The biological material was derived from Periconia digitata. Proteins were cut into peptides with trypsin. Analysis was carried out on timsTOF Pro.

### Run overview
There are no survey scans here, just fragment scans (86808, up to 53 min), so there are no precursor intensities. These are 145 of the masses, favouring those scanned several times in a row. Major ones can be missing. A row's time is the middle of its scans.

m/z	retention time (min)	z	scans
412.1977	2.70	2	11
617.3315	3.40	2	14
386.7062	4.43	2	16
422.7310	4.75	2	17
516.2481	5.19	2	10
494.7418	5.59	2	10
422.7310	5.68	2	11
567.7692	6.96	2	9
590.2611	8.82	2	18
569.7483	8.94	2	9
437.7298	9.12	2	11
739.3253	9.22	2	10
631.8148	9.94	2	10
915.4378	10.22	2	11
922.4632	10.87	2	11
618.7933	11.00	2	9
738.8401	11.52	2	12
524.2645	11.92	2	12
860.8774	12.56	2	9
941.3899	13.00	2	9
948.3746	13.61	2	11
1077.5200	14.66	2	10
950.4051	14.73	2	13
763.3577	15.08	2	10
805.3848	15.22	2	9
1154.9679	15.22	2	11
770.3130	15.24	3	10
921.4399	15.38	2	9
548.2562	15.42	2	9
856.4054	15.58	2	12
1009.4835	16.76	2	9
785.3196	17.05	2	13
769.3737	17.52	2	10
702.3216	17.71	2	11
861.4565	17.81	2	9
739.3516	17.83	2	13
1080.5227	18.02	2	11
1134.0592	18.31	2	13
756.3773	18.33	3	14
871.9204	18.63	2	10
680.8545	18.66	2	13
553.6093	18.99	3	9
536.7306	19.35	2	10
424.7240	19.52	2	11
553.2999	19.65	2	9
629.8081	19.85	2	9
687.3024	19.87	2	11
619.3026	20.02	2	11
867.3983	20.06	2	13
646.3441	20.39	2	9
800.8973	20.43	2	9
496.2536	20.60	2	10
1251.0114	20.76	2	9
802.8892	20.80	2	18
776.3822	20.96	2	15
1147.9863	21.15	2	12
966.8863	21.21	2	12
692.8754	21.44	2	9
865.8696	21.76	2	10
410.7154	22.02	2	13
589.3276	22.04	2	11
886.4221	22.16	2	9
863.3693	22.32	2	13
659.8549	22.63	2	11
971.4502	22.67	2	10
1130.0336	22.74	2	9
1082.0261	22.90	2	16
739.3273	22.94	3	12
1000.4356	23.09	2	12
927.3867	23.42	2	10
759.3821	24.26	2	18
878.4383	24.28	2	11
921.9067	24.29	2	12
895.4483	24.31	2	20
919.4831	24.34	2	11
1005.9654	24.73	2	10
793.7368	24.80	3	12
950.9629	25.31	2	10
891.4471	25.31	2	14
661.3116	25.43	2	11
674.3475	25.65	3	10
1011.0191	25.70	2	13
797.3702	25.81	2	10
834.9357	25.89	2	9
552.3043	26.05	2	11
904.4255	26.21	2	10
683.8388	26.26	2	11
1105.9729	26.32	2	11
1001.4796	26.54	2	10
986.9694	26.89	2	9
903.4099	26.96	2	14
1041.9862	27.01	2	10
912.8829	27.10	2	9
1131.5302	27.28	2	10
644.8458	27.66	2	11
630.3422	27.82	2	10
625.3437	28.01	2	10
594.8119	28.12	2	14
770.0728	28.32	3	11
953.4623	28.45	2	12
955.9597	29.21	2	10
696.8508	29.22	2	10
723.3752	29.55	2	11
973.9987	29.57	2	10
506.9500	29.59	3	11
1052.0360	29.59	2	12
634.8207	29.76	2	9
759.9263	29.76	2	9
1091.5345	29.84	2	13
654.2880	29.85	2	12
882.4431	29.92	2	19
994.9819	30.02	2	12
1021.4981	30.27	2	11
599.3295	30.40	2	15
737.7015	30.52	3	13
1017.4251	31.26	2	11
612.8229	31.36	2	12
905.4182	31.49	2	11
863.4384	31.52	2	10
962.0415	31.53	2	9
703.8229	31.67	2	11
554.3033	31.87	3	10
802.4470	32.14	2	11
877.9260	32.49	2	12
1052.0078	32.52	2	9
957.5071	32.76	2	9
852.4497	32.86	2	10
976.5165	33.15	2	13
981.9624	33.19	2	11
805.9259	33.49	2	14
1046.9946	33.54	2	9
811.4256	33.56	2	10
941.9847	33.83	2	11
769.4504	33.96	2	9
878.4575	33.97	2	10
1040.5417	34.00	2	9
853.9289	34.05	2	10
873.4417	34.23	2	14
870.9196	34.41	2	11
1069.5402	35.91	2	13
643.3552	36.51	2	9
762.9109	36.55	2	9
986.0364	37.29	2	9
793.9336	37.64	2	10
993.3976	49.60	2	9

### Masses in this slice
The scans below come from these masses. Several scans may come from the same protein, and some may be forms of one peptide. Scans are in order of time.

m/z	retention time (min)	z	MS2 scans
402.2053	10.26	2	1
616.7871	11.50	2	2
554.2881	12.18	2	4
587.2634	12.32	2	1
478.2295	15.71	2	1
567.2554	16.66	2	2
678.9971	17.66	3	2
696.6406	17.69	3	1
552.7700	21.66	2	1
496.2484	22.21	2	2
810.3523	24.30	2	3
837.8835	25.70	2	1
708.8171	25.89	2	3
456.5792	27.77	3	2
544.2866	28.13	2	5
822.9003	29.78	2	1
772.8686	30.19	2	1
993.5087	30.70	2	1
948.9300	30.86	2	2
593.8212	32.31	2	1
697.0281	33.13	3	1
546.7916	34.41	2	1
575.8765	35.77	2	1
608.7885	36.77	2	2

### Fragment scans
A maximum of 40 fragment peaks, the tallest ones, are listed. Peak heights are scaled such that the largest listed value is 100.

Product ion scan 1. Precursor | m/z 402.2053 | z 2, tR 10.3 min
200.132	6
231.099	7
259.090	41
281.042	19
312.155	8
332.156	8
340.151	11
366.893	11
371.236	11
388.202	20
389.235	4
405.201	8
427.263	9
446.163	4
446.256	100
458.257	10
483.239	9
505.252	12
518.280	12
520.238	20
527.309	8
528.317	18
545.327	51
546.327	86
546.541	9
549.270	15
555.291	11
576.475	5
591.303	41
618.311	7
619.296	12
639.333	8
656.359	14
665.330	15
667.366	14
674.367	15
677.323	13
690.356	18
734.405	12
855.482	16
Explained peaks: 389.235 -> y3, 446.256 -> y4, 545.327 -> y5, 674.367 -> y6, 259.090 -> b2, 527.309 -> y5-H2O, 656.359 -> y6-H2O, 340.151 -> b3-H2O, 231.099 -> a2
Best match: EEVGELK
Probability correct: 0.95
Protein: Polycystin cation channel PKD1/PKD2 domain-containing protein (PDIGIT_LOCUS4384, A0A9W4XNA8)

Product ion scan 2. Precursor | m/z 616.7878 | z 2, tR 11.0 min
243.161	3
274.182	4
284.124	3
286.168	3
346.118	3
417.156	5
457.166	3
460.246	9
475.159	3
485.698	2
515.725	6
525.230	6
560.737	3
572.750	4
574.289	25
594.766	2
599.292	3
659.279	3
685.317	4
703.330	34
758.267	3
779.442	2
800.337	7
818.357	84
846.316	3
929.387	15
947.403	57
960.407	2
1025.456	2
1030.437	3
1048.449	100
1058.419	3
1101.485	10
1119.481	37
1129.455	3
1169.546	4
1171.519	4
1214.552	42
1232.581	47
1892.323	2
Explained peaks: 274.182 -> y2, 460.246 -> y4, 574.289 -> y5, 703.330 -> y6, 818.357 -> y7, 947.403 -> y8, 1048.449 -> y9, 1119.481 -> y10, 286.168 -> b3, 659.279 -> b6, 685.317 -> y6-H2O, 800.337 -> y7-H2O, 929.387 -> y8-H2O, 1030.437 -> y9-H2O, 515.725 -> y9-H2O++, 1101.485 -> y10-H2O, 417.156 -> int ATED, 475.159 -> int TEDE
Best match: LATEDENADVR
Probability correct: 0.99
Protein: Nucleotide exchange factor Fes1 domain-containing protein (PDIGIT_LOCUS6782, A0A9W4UE79)

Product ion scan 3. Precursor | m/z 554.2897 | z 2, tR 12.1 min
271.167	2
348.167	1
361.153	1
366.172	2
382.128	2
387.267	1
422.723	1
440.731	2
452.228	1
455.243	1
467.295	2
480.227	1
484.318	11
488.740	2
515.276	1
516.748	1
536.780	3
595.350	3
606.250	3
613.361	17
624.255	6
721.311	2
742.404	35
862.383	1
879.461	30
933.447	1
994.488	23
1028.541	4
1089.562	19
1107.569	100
Explained peaks: 387.267 -> y3, 484.318 -> y4, 613.361 -> y5, 742.404 -> y6, 879.461 -> y7, 994.488 -> y8, 366.172 -> b3, 624.255 -> b5, 721.311 -> b6, 361.153 -> b6++, 933.447 -> b8, 467.295 -> y4-NH3, 595.350 -> y5-H2O, 488.740 -> y8-H2O++, 348.167 -> b3-H2O, 606.250 -> b5-H2O, 1107.569 -> p
Best match: LDHEEPVLR
Probability correct: 0.99
Protein: Nucleotide exchange factor Fes1 domain-containing protein (PDIGIT_LOCUS6782, A0A9W4UE79)

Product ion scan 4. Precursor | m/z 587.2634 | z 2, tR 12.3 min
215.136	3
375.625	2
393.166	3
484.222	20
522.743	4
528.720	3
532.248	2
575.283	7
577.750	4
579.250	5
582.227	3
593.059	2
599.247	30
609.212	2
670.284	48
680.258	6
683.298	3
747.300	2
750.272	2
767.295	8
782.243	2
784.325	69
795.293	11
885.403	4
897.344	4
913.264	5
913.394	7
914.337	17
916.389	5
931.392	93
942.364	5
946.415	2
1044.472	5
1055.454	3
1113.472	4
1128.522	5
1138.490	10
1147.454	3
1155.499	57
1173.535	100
Explained peaks: 484.222 -> y4, 599.247 -> y5, 670.284 -> y6, 784.325 -> y7, 931.392 -> y8, 1044.472 -> y9, 522.743 -> y9++, 582.227 -> y5-NH3, 767.295 -> y7-NH3, 215.136 -> a2
Best match: ELFNADGHDR
Probability correct: 0.99
Protein: Polycystin cation channel PKD1/PKD2 domain-containing protein (PDIGIT_LOCUS4384, A0A9W4XNA8)

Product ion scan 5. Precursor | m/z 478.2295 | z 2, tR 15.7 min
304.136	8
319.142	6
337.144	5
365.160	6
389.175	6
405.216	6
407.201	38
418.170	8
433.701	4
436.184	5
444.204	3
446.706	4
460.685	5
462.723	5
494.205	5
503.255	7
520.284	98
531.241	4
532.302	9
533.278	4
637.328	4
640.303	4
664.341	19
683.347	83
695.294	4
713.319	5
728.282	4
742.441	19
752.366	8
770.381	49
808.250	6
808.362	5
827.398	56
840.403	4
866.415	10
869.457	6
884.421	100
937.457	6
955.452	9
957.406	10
Explained peaks: 407.201 -> y3, 520.284 -> y4, 683.347 -> y5, 770.381 -> y6, 827.398 -> y7, 884.421 -> y8, 436.184 -> b5, 503.255 -> y4-NH3, 752.366 -> y6-H2O, 866.415 -> y8-H2O, 433.701 -> y8-H2O++, 418.170 -> b5-H2O, 531.241 -> b6-H2O, 955.452 -> p
Best match: AGGSYLTMR
Probability correct: 0.99
Protein: Urea active transporter (PDIGIT_LOCUS12913, A0A9W4UPH9)

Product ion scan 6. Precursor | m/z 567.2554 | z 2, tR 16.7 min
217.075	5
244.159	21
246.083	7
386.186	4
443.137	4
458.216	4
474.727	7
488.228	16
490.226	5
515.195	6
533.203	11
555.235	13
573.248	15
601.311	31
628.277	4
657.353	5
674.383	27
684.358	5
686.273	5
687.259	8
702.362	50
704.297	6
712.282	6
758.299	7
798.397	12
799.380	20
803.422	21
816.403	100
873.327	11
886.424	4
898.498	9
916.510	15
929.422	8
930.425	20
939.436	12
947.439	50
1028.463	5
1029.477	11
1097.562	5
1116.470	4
Explained peaks: 244.159 -> y2, 488.228 -> y4, 601.311 -> y5, 702.362 -> y6, 816.403 -> y7, 947.439 -> y8, 533.203 -> b5, 684.358 -> y6-H2O, 798.397 -> y7-H2O, 799.380 -> y7-NH3, 929.422 -> y8-H2O, 930.425 -> y8-NH3, 515.195 -> b5-H2O, 628.277 -> b6-H2O, 758.299 -> b7-NH3, 873.327 -> b8-NH3
Best match: DAMNTIEDPK
Probability correct: 0.99
Protein: Nucleotide exchange factor Fes1 domain-containing protein (PDIGIT_LOCUS6782, A0A9W4UE79)

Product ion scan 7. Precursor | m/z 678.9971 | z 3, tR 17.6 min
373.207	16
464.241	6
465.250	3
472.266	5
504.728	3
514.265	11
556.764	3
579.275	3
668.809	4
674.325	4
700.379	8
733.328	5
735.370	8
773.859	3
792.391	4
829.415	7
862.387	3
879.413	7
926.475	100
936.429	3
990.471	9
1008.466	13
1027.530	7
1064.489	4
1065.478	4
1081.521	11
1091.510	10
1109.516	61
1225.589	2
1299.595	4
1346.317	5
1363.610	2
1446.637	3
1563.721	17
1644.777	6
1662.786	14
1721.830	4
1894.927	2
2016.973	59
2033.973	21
Explained peaks: 373.207 -> y3, 472.266 -> y4, 700.379 -> y6, 829.415 -> y7, 926.475 -> y8, 1027.530 -> y9, 514.265 -> y9++, 579.275 -> b6, 735.370 -> b8, 792.391 -> b9, 879.413 -> b10, 1008.466 -> b11, 504.728 -> b11++, 1109.516 -> b12, 1563.721 -> b16, 1662.786 -> b17, 1225.589 -> y11-H2O, 990.471 -> b11-H2O, 1091.510 -> b12-H2O, 1446.637 -> b15-H2O, 1644.777 -> b17-H2O, 1081.521 -> a12
Best match: AAAVHEGVGSETPEEVVPEK
Probability correct: 0.90
Protein: Urea active transporter (PDIGIT_LOCUS12913, A0A9W4UPH9)

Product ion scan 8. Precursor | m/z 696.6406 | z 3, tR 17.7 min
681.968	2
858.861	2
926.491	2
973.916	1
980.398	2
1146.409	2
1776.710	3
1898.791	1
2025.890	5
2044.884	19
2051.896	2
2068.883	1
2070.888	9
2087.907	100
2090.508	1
Explained peaks: 926.491 -> y8, 2087.907 -> p
Best match: AAAVHEGVGSETPEEVVPEK, carrying an iron(III) ion in place of three protons (+52.911 Da) at an undetermined site
Probability correct: 0.40
Protein: Urea active transporter (PDIGIT_LOCUS12913, A0A9W4UPH9), if the peptide is right

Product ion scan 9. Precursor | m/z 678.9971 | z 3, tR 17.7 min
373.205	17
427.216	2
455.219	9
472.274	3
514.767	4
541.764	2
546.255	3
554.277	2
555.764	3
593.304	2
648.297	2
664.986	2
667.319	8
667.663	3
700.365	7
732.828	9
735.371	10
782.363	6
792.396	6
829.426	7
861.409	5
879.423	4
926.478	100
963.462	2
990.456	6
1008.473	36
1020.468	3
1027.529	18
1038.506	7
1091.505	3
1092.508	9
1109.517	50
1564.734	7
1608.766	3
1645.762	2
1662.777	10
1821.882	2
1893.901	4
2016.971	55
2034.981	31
The same precursor as scan 7 and at about the same time. The peaks in common include that scan's b11, b12, b17, y3, y4, y7, y8 and y9.
Explained peaks: 373.205 -> y3, 472.274 -> y4, 829.426 -> y7, 926.478 -> y8, 1027.529 -> y9, 1821.882 -> y17, 735.371 -> b8, 792.396 -> b9, 879.423 -> b10, 1008.473 -> b11, 1109.517 -> b12, 732.828 -> b15++, 782.363 -> b16++, 1662.777 -> b17, 861.409 -> b10-H2O, 990.456 -> b11-H2O, 1091.505 -> b12-H2O, 546.255 -> b12-H2O++, 2034.981 -> p, 554.277 -> int PEEVV
Best match: AAAVHEGVGSETPEEVVPEK
Probability correct: 0.99
Protein: Urea active transporter (PDIGIT_LOCUS12913, A0A9W4UPH9)

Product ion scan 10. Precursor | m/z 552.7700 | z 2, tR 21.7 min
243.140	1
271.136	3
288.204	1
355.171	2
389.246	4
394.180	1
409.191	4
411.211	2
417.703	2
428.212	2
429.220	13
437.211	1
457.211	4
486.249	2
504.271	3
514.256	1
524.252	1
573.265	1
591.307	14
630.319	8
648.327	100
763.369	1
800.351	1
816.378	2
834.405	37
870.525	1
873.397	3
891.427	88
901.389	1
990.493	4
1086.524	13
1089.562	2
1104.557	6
Explained peaks: 288.204 -> y2, 389.246 -> y3, 504.271 -> y4, 591.307 -> y5, 648.327 -> y6, 834.405 -> y7, 417.703 -> y7++, 891.427 -> y8, 990.493 -> y9, 524.252 -> y10++, 271.136 -> b4, 457.211 -> b5, 630.319 -> y6-H2O, 816.378 -> y7-H2O, 409.191 -> y7-NH3++, 437.211 -> y8-H2O++, 429.220 -> a5
Best match: GGVGWGSDTLR
Probability correct: 0.99
Protein: Polycystin cation channel PKD1/PKD2 domain-containing protein (PDIGIT_LOCUS4384, A0A9W4XNA8)

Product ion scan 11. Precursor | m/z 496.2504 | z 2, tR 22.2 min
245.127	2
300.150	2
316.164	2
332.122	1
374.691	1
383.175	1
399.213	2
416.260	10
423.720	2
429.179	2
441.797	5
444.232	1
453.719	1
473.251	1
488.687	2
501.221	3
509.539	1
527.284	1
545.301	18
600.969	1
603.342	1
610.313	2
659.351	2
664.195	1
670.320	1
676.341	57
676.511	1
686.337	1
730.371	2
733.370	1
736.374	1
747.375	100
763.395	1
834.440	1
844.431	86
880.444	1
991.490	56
Explained peaks: 416.260 -> y4, 545.301 -> y5, 676.341 -> y6, 747.375 -> y7, 844.431 -> y8, 245.127 -> b2, 316.164 -> b3, 429.179 -> int PAME
Best match: FPAMEAVAR
Probability correct: 0.99
Protein: Dienelactone hydrolase domain-containing protein (PDIGIT_LOCUS11096, A0A9W4UN98)

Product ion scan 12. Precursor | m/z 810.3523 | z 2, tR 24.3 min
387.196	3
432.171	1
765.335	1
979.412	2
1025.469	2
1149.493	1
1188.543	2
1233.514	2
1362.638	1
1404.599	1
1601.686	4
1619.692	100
Explained peaks: 387.196 -> y3, 1025.469 -> y8, 1188.543 -> y9, 1404.599 -> y11, 432.171 -> b4, 1233.514 -> b10, 1619.692 -> p
Best match: TNTDYWSHLDPDR
Probability correct: 0.90
Protein: Polycystin cation channel PKD1/PKD2 domain-containing protein (PDIGIT_LOCUS4384, A0A9W4XNA8)

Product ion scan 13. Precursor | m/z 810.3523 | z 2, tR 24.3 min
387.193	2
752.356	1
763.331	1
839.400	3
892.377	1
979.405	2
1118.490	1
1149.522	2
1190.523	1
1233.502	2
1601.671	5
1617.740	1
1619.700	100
Explained peaks: 387.193 -> y3, 752.356 -> y6, 839.400 -> y7, 1118.490 -> b9, 1233.502 -> b10
Best match: TNTDYWSHLDPDR
Probability correct: 0.90
Protein: Polycystin cation channel PKD1/PKD2 domain-containing protein (PDIGIT_LOCUS4384, A0A9W4XNA8)

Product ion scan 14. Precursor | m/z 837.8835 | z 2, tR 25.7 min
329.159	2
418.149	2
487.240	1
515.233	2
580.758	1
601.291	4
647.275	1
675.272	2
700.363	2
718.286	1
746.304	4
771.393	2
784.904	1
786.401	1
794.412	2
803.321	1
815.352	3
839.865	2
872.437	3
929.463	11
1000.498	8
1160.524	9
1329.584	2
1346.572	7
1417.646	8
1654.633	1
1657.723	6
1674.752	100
Explained peaks: 601.291 -> y5, 700.363 -> y6, 771.393 -> y7, 872.437 -> y8, 929.463 -> y9, 1000.498 -> y10, 1160.524 -> y11, 1417.646 -> y13, 329.159 -> b3, 515.233 -> b4, 675.272 -> b5, 746.304 -> b6, 803.321 -> b7, 1329.584 -> y12-NH3, 487.240 -> a4, 647.275 -> a5, 1674.752 -> p, 418.149 -> int AWC[Carbamidomethyl]
Best match: WAAWC[Carbamidomethyl]AGTAVENNPK
Probability correct: 0.99
Protein: Nucleotide exchange factor Fes1 domain-containing protein (PDIGIT_LOCUS6782, A0A9W4UE79)

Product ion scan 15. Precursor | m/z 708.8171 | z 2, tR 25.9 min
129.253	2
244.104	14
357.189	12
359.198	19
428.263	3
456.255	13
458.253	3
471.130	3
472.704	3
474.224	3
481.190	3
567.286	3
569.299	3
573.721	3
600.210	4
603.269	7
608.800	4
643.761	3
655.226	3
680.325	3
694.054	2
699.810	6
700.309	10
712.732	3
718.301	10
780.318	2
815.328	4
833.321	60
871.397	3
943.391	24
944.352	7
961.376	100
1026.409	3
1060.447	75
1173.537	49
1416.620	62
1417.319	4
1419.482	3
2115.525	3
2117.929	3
Explained peaks: 359.198 -> y3, 474.224 -> y4, 603.269 -> y5, 718.301 -> y6, 833.321 -> y7, 961.376 -> y8, 481.190 -> y8++, 1060.447 -> y9, 1173.537 -> y10, 680.325 -> y11++, 244.104 -> b2, 357.189 -> b3, 456.255 -> b4, 815.328 -> y7-H2O, 943.391 -> y8-H2O, 944.352 -> y8-NH3, 567.286 -> b5-NH3, 428.263 -> a4, 699.810 -> p-H2O++, 700.309 -> p-NH3++, 1416.620 -> p
Best match: GWLVQDDEDPSR
Probability correct: 0.99
Protein: Polycystin cation channel PKD1/PKD2 domain-containing protein (PDIGIT_LOCUS4384, A0A9W4XNA8)

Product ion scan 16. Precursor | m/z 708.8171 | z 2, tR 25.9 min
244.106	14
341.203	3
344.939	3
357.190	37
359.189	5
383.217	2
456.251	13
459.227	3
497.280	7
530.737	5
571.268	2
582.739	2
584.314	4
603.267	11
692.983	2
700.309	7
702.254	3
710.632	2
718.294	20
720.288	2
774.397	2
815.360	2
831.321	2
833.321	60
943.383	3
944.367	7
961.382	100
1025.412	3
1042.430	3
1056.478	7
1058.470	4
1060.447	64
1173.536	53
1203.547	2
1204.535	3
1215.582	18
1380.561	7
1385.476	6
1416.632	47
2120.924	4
The same precursor as scan 15 and at about the same time. The peaks in common include that scan's b2, b3, y5, y6, y7, y8, y9 and y10.
Explained peaks: 603.267 -> y5, 718.294 -> y6, 833.321 -> y7, 961.382 -> y8, 1060.447 -> y9, 1173.536 -> y10, 244.106 -> b2, 357.190 -> b3, 584.314 -> b5, 1042.430 -> y9-H2O, 700.309 -> p-NH3++, 1416.632 -> p
Best match: GWLVQDDEDPSR
Probability correct: 0.99
Protein: Polycystin cation channel PKD1/PKD2 domain-containing protein (PDIGIT_LOCUS4384, A0A9W4XNA8)

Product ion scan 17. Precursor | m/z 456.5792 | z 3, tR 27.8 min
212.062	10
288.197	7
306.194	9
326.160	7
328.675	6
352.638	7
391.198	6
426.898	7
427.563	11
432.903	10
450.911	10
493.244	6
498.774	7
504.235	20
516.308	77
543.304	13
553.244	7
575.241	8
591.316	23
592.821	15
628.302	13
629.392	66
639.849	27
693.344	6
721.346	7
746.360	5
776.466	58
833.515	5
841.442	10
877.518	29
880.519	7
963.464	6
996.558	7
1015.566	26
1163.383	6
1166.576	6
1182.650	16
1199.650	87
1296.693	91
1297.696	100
Explained peaks: 288.197 -> y2, 516.308 -> y4, 629.392 -> y5, 776.466 -> y6, 877.518 -> y7, 543.304 -> y9++, 1199.650 -> y10, 1296.693 -> y11, 432.903 -> y11+++, 306.194 -> y5-H2O++, 996.558 -> y8-H2O, 498.774 -> y8-H2O++, 591.316 -> y10-H2O++, 639.849 -> y11-H2O++, 575.241 -> b6-NH3, 721.346 -> b7-H2O, 963.464 -> b9-H2O, 450.911 -> p-NH3+++, 1297.696 -> y11 isotope
Best match: APNAHTFLEVIR
Probability correct: 0.99
Protein: Urea active transporter (PDIGIT_LOCUS12913, A0A9W4UPH9)

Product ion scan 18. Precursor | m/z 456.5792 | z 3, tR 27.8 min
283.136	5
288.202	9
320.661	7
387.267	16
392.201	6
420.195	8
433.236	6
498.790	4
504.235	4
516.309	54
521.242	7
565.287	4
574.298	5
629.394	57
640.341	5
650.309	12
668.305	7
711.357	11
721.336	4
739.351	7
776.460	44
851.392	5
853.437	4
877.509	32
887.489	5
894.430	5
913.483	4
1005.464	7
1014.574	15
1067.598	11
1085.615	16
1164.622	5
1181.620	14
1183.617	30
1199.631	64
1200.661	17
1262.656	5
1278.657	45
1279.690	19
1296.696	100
Same precursor as scan 17 and at about the same time. Recurring here: scan 17's y2, y4, y5, y6, y7, y10 and y11.
Explained peaks: 288.202 -> y2, 387.267 -> y3, 516.309 -> y4, 629.394 -> y5, 776.460 -> y6, 877.509 -> y7, 1014.574 -> y8, 1085.615 -> y9, 1199.631 -> y10, 1296.696 -> y11, 283.136 -> b3, 739.351 -> b7, 498.790 -> y8-H2O++, 1067.598 -> y9-H2O, 1181.620 -> y10-H2O, 1279.690 -> y11-NH3, 640.341 -> y11-NH3++, 721.336 -> b7-H2O, 711.357 -> a7, 420.195 -> int PNAH, 521.242 -> int PNAHT
Best match: APNAHTFLEVIR
Probability correct: 0.99
Protein: Urea active transporter (PDIGIT_LOCUS12913, A0A9W4UPH9)

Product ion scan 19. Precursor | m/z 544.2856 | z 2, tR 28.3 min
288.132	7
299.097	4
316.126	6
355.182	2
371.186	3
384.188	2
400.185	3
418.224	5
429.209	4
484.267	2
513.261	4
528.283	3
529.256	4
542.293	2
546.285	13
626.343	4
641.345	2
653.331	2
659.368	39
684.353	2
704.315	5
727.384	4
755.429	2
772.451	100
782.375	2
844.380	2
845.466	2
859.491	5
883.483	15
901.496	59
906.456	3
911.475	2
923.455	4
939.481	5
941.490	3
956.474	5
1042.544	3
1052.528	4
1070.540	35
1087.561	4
Explained peaks: 418.224 -> y4, 546.285 -> y5, 659.368 -> y6, 772.451 -> y7, 901.496 -> y8, 316.126 -> b2, 429.209 -> b3, 542.293 -> b4, 528.283 -> y5-H2O, 529.256 -> y5-NH3, 641.345 -> y6-H2O, 755.429 -> y7-NH3, 883.483 -> y8-H2O, 653.331 -> b5-NH3, 782.375 -> b6-NH3, 923.455 -> b8-H2O, 288.132 -> a2
Best match: WELLQEAAK
Probability correct: 0.99
Protein: Urea active transporter (PDIGIT_LOCUS12913, A0A9W4UPH9)

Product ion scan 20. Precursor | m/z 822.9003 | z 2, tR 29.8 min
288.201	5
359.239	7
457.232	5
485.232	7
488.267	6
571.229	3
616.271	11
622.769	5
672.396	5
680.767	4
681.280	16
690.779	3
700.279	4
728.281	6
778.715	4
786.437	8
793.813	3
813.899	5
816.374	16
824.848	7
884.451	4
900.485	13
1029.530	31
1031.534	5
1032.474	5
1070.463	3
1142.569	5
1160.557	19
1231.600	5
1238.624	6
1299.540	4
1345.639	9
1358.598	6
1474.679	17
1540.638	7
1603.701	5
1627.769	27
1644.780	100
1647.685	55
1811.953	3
Explained peaks: 288.201 -> y2, 359.239 -> y3, 672.396 -> y6, 786.437 -> y7, 900.485 -> y8, 1029.530 -> y9, 1160.557 -> y10, 1231.600 -> y11, 1345.639 -> y12, 1474.679 -> y13, 485.232 -> b5, 616.271 -> b6, 1142.569 -> y10-H2O, 728.281 -> b7-NH3, 813.899 -> p-H2O++, 1644.780 -> p
Best match: AVENAMENNALEALR
Probability correct: 0.99
Protein: rRNA-processing protein EFG1 (PDIGIT_LOCUS6151, A0A9W4UBS3)

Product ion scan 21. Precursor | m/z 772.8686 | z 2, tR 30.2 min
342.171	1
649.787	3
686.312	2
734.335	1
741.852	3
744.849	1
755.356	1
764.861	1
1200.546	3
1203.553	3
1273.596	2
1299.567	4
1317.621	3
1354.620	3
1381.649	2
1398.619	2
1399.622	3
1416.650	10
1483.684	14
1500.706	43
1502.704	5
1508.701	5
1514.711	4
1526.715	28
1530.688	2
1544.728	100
Explained peaks: no assignments
Best match: no reliable match

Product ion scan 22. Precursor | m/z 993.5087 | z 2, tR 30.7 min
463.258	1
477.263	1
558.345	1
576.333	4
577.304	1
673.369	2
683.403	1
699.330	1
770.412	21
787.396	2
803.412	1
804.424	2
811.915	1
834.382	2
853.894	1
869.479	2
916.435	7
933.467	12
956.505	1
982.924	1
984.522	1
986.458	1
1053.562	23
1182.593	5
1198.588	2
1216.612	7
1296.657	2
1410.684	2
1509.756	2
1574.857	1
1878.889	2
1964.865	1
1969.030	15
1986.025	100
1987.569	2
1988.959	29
Explained peaks: 673.369 -> y6, 770.412 -> y7, 869.479 -> y8, 956.505 -> y9, 1053.562 -> y10, 1182.593 -> y11, 1296.657 -> y12, 1410.684 -> y13, 1509.756 -> y14, 811.915 -> y15++, 477.263 -> b4, 576.333 -> b5, 804.424 -> b7, 933.467 -> b8, 1216.612 -> b11, 803.412 -> y15-NH3++, 787.396 -> b7-NH3, 916.435 -> b8-NH3, 1198.588 -> b11-H2O, 984.522 -> p-H2O++, 1986.025 -> p
Best match: YSILVNNEPSVPANAIER
Probability correct: 0.99
Protein: Polycystin cation channel PKD1/PKD2 domain-containing protein (PDIGIT_LOCUS4384, A0A9W4XNA8)

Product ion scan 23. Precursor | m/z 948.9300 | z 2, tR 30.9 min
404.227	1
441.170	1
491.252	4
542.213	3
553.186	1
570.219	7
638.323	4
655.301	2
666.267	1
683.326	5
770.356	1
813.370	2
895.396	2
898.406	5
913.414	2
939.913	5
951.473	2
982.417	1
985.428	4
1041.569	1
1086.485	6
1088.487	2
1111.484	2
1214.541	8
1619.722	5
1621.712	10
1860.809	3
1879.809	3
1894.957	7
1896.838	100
Explained peaks: 404.227 -> y4, 491.252 -> y5, 638.323 -> y6, 898.406 -> y8, 985.428 -> y9, 1086.485 -> y10, 1214.541 -> y11, 1619.722 -> y14, 441.170 -> b3, 570.219 -> b4, 655.301 -> y12-H2O++, 553.186 -> b4-NH3, 666.267 -> b5-NH3, 895.396 -> b7-NH3, 982.417 -> b8-NH3, 939.913 -> p-H2O++, 1896.838 -> p
Best match: YNYELQTSEMFSTAGR
Probability correct: 0.90
Protein: Urea active transporter (PDIGIT_LOCUS12913, A0A9W4UPH9)

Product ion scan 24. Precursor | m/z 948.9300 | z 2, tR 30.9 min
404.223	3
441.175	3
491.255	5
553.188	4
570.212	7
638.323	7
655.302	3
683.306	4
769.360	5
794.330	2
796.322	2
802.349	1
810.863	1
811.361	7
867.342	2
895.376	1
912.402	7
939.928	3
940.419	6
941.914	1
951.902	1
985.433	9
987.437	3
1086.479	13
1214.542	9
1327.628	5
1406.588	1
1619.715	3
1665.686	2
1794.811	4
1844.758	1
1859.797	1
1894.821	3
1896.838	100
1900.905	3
The same precursor as scan 23 and at about the same time. Recurring here: that scan's b4, y4, y5, y6, y9, y10, y11 and y14.
Explained peaks: 404.223 -> y4, 491.255 -> y5, 638.323 -> y6, 769.360 -> y7, 985.433 -> y9, 1086.479 -> y10, 1214.542 -> y11, 1327.628 -> y12, 1619.715 -> y14, 441.175 -> b3, 570.212 -> b4, 683.306 -> b5, 811.361 -> b6, 912.402 -> b7, 1406.588 -> b11, 1665.686 -> b14, 655.302 -> y12-H2O++, 553.188 -> b4-NH3, 794.330 -> b6-NH3, 895.376 -> b7-NH3, 939.928 -> p-H2O++, 940.419 -> p-NH3++, 1896.838 -> p
Best match: YNYELQTSEMFSTAGR
Probability correct: 0.90
Protein: Urea active transporter (PDIGIT_LOCUS12913, A0A9W4UPH9)

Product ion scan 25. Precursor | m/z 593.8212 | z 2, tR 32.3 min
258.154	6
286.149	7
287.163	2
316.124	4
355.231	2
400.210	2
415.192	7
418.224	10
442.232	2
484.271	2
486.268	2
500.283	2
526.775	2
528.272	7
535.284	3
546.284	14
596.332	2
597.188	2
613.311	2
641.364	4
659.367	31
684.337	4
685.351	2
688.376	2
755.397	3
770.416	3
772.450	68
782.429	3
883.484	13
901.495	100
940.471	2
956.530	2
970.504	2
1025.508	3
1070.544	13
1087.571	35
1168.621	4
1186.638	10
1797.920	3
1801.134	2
Relative to scan 19, the neutral mass is about 99.07 Da heavier. Recurring here: scan 19's y4, y5, y6, y7 and y8. Shifted by that mass: that scan's b2 to 415.192 (b3 here), b3 to 528.272 (b4 here), b4 to 641.364 (b5 here).
Explained peaks: 418.224 -> y4, 546.284 -> y5, 659.367 -> y6, 772.450 -> y7, 901.495 -> y8, 1087.571 -> y9, 286.149 -> b2, 415.192 -> b3, 528.272 -> b4, 641.364 -> b5, 400.210 -> y4-H2O, 883.484 -> y8-H2O, 1070.544 -> y9-NH3, 535.284 -> y9-H2O++, 258.154 -> a2, 500.283 -> a4, 1186.638 -> p, 316.124 -> int WE, 355.231 -> int LLQ, 484.271 -> int ELLQ
Best match: VWELLQEAAK
Probability correct: 0.99
Protein: Urea active transporter (PDIGIT_LOCUS12913, A0A9W4UPH9)

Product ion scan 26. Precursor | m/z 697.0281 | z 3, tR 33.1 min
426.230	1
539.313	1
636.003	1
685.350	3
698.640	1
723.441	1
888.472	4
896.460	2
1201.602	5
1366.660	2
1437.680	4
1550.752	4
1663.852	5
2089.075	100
Explained peaks: 888.472 -> y8, 1366.660 -> y12, 1437.680 -> y13, 1550.752 -> y14, 1663.852 -> y15, 896.460 -> y16++, 426.230 -> b4, 539.313 -> b5, 723.441 -> b7, 1201.602 -> b11, 685.350 -> b13++, 2089.075 -> p
Best match: SPLQIIAPEHDPAFTPDLK
Probability correct: 0.90
Protein: Dienelactone hydrolase domain-containing protein (PDIGIT_LOCUS11096, A0A9W4UN98)

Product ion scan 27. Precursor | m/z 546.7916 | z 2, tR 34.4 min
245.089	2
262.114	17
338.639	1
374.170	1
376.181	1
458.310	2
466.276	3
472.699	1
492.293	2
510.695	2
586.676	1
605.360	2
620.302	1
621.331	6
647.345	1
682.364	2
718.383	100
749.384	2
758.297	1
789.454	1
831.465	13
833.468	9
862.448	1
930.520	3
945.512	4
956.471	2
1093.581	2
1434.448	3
Explained peaks: 492.293 -> y4, 621.331 -> y5, 718.383 -> y6, 831.465 -> y7, 945.512 -> y8, 262.114 -> b2, 245.089 -> b2-NH3, 374.170 -> int PEF
Best match: FNIPEFIGR
Probability correct: 0.99
Protein: Dienelactone hydrolase domain-containing protein (PDIGIT_LOCUS11096, A0A9W4UN98)

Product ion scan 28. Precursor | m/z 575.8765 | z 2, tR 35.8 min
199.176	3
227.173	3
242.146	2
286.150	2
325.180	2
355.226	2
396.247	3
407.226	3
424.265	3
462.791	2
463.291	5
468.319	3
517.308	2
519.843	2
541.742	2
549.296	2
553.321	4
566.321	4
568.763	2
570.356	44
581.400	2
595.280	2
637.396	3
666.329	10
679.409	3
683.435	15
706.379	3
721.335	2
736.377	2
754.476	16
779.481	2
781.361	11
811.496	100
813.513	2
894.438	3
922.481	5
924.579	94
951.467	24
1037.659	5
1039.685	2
Explained peaks: 570.356 -> y5, 683.435 -> y6, 754.476 -> y7, 811.496 -> y8, 924.579 -> y9, 462.791 -> y9++, 1037.659 -> y10, 227.173 -> b2, 468.319 -> b5, 581.400 -> b6, 553.321 -> y5-NH3, 199.176 -> a2, 242.146 -> int IGA
Best match: LIIGAIPNLVK
Probability correct: 0.99
Protein: Nucleotide exchange factor Fes1 domain-containing protein (PDIGIT_LOCUS6782, A0A9W4UE79)

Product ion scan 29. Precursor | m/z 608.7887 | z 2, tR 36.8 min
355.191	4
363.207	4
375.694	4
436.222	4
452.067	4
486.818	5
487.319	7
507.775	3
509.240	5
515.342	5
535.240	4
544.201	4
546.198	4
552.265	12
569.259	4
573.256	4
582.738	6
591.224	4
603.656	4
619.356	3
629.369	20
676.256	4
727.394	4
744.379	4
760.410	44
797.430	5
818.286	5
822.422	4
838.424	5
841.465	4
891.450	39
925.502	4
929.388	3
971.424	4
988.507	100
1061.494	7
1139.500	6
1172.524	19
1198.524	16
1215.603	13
Explained peaks: 629.369 -> y5, 760.410 -> y6, 891.450 -> y7, 988.507 -> y8, 552.265 -> y9++, 929.388 -> b8
Best match: [Acetyl]-ADPMMNNILR
Probability correct: 0.95
Protein: Nucleotide exchange factor Fes1 domain-containing protein (PDIGIT_LOCUS6782, A0A9W4UE79)

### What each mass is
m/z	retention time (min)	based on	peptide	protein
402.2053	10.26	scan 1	EEVGELK	Polycystin cation channel PKD1/PKD2 domain-containing protein (A0A9W4XNA8)
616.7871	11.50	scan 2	LATEDENADVR	Nucleotide exchange factor Fes1 domain-containing protein (A0A9W4UE79)
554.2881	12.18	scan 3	LDHEEPVLR	Nucleotide exchange factor Fes1 domain-containing protein (A0A9W4UE79)
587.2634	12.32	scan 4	ELFNADGHDR	Polycystin cation channel PKD1/PKD2 domain-containing protein (A0A9W4XNA8)
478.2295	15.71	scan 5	AGGSYLTMR	Urea active transporter (A0A9W4UPH9)
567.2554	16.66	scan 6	DAMNTIEDPK	Nucleotide exchange factor Fes1 domain-containing protein (A0A9W4UE79)
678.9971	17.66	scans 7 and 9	AAAVHEGVGSETPEEVVPEK	Urea active transporter (A0A9W4UPH9)
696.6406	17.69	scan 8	AAAVHEGVGSETPEEVVPEK with an iron(III) ion in place of three protons (+52.911 Da) (unlocalised) (only a guess)	Urea active transporter (A0A9W4UPH9), if the peptide is right
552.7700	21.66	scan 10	GGVGWGSDTLR	Polycystin cation channel PKD1/PKD2 domain-containing protein (A0A9W4XNA8)
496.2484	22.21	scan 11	FPAMEAVAR	Dienelactone hydrolase domain-containing protein (A0A9W4UN98)
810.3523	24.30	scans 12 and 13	TNTDYWSHLDPDR	Polycystin cation channel PKD1/PKD2 domain-containing protein (A0A9W4XNA8)
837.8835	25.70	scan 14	WAAWC[Carbamidomethyl]AGTAVENNPK	Nucleotide exchange factor Fes1 domain-containing protein (A0A9W4UE79)
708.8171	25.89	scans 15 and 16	GWLVQDDEDPSR	Polycystin cation channel PKD1/PKD2 domain-containing protein (A0A9W4XNA8)
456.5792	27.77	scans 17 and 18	APNAHTFLEVIR	Urea active transporter (A0A9W4UPH9)
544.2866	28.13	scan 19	WELLQEAAK	Urea active transporter (A0A9W4UPH9)
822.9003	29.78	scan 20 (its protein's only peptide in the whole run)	AVENAMENNALEALR	rRNA-processing protein EFG1 (A0A9W4UBS3) (rests on one peptide)
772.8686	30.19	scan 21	unassigned	-
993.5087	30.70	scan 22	YSILVNNEPSVPANAIER	Polycystin cation channel PKD1/PKD2 domain-containing protein (A0A9W4XNA8)
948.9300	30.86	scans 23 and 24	YNYELQTSEMFSTAGR	Urea active transporter (A0A9W4UPH9)
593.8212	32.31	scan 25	VWELLQEAAK	Urea active transporter (A0A9W4UPH9)
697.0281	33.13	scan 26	SPLQIIAPEHDPAFTPDLK	Dienelactone hydrolase domain-containing protein (A0A9W4UN98)
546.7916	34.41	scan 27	FNIPEFIGR	Dienelactone hydrolase domain-containing protein (A0A9W4UN98)
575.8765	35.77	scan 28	LIIGAIPNLVK	Nucleotide exchange factor Fes1 domain-containing protein (A0A9W4UE79)
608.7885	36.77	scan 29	[Acetyl]-ADPMMNNILR	Nucleotide exchange factor Fes1 domain-containing protein (A0A9W4UE79)

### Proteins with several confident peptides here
- Scans 1, 4, 10, 12, 13, 15, 16 and 22: 6 peptides of Polycystin cation channel PKD1/PKD2 domain-containing protein (PDIGIT_LOCUS4384, A0A9W4XNA8). These scans cover residues 6-15, 154-171, 196-207, 215-227, 601-607 and 619-629 of its 662 residues.
- Scans 2, 3, 6, 14, 28 and 29: 6 peptides of Nucleotide exchange factor Fes1 domain-containing protein (PDIGIT_LOCUS6782, A0A9W4UE79). These scans cover residues 2-11, 54-63, 102-110, 112-126 and 132-153 of its 211 residues.
- Scans 5, 7, 9, 17, 18, 19, 23, 24 and 25: 6 peptides of Urea active transporter (PDIGIT_LOCUS12913, A0A9W4UPH9). These scans cover residues 37-52, 113-124, 224-233, 241-249 and 656-675 of its 678 residues. Scan 8 may belong here too.
- Scans 11, 26 and 27: 3 peptides of Dienelactone hydrolase domain-containing protein (PDIGIT_LOCUS11096, A0A9W4UN98). These scans cover residues 101-109, 116-124 and 185-203 of its 259 residues.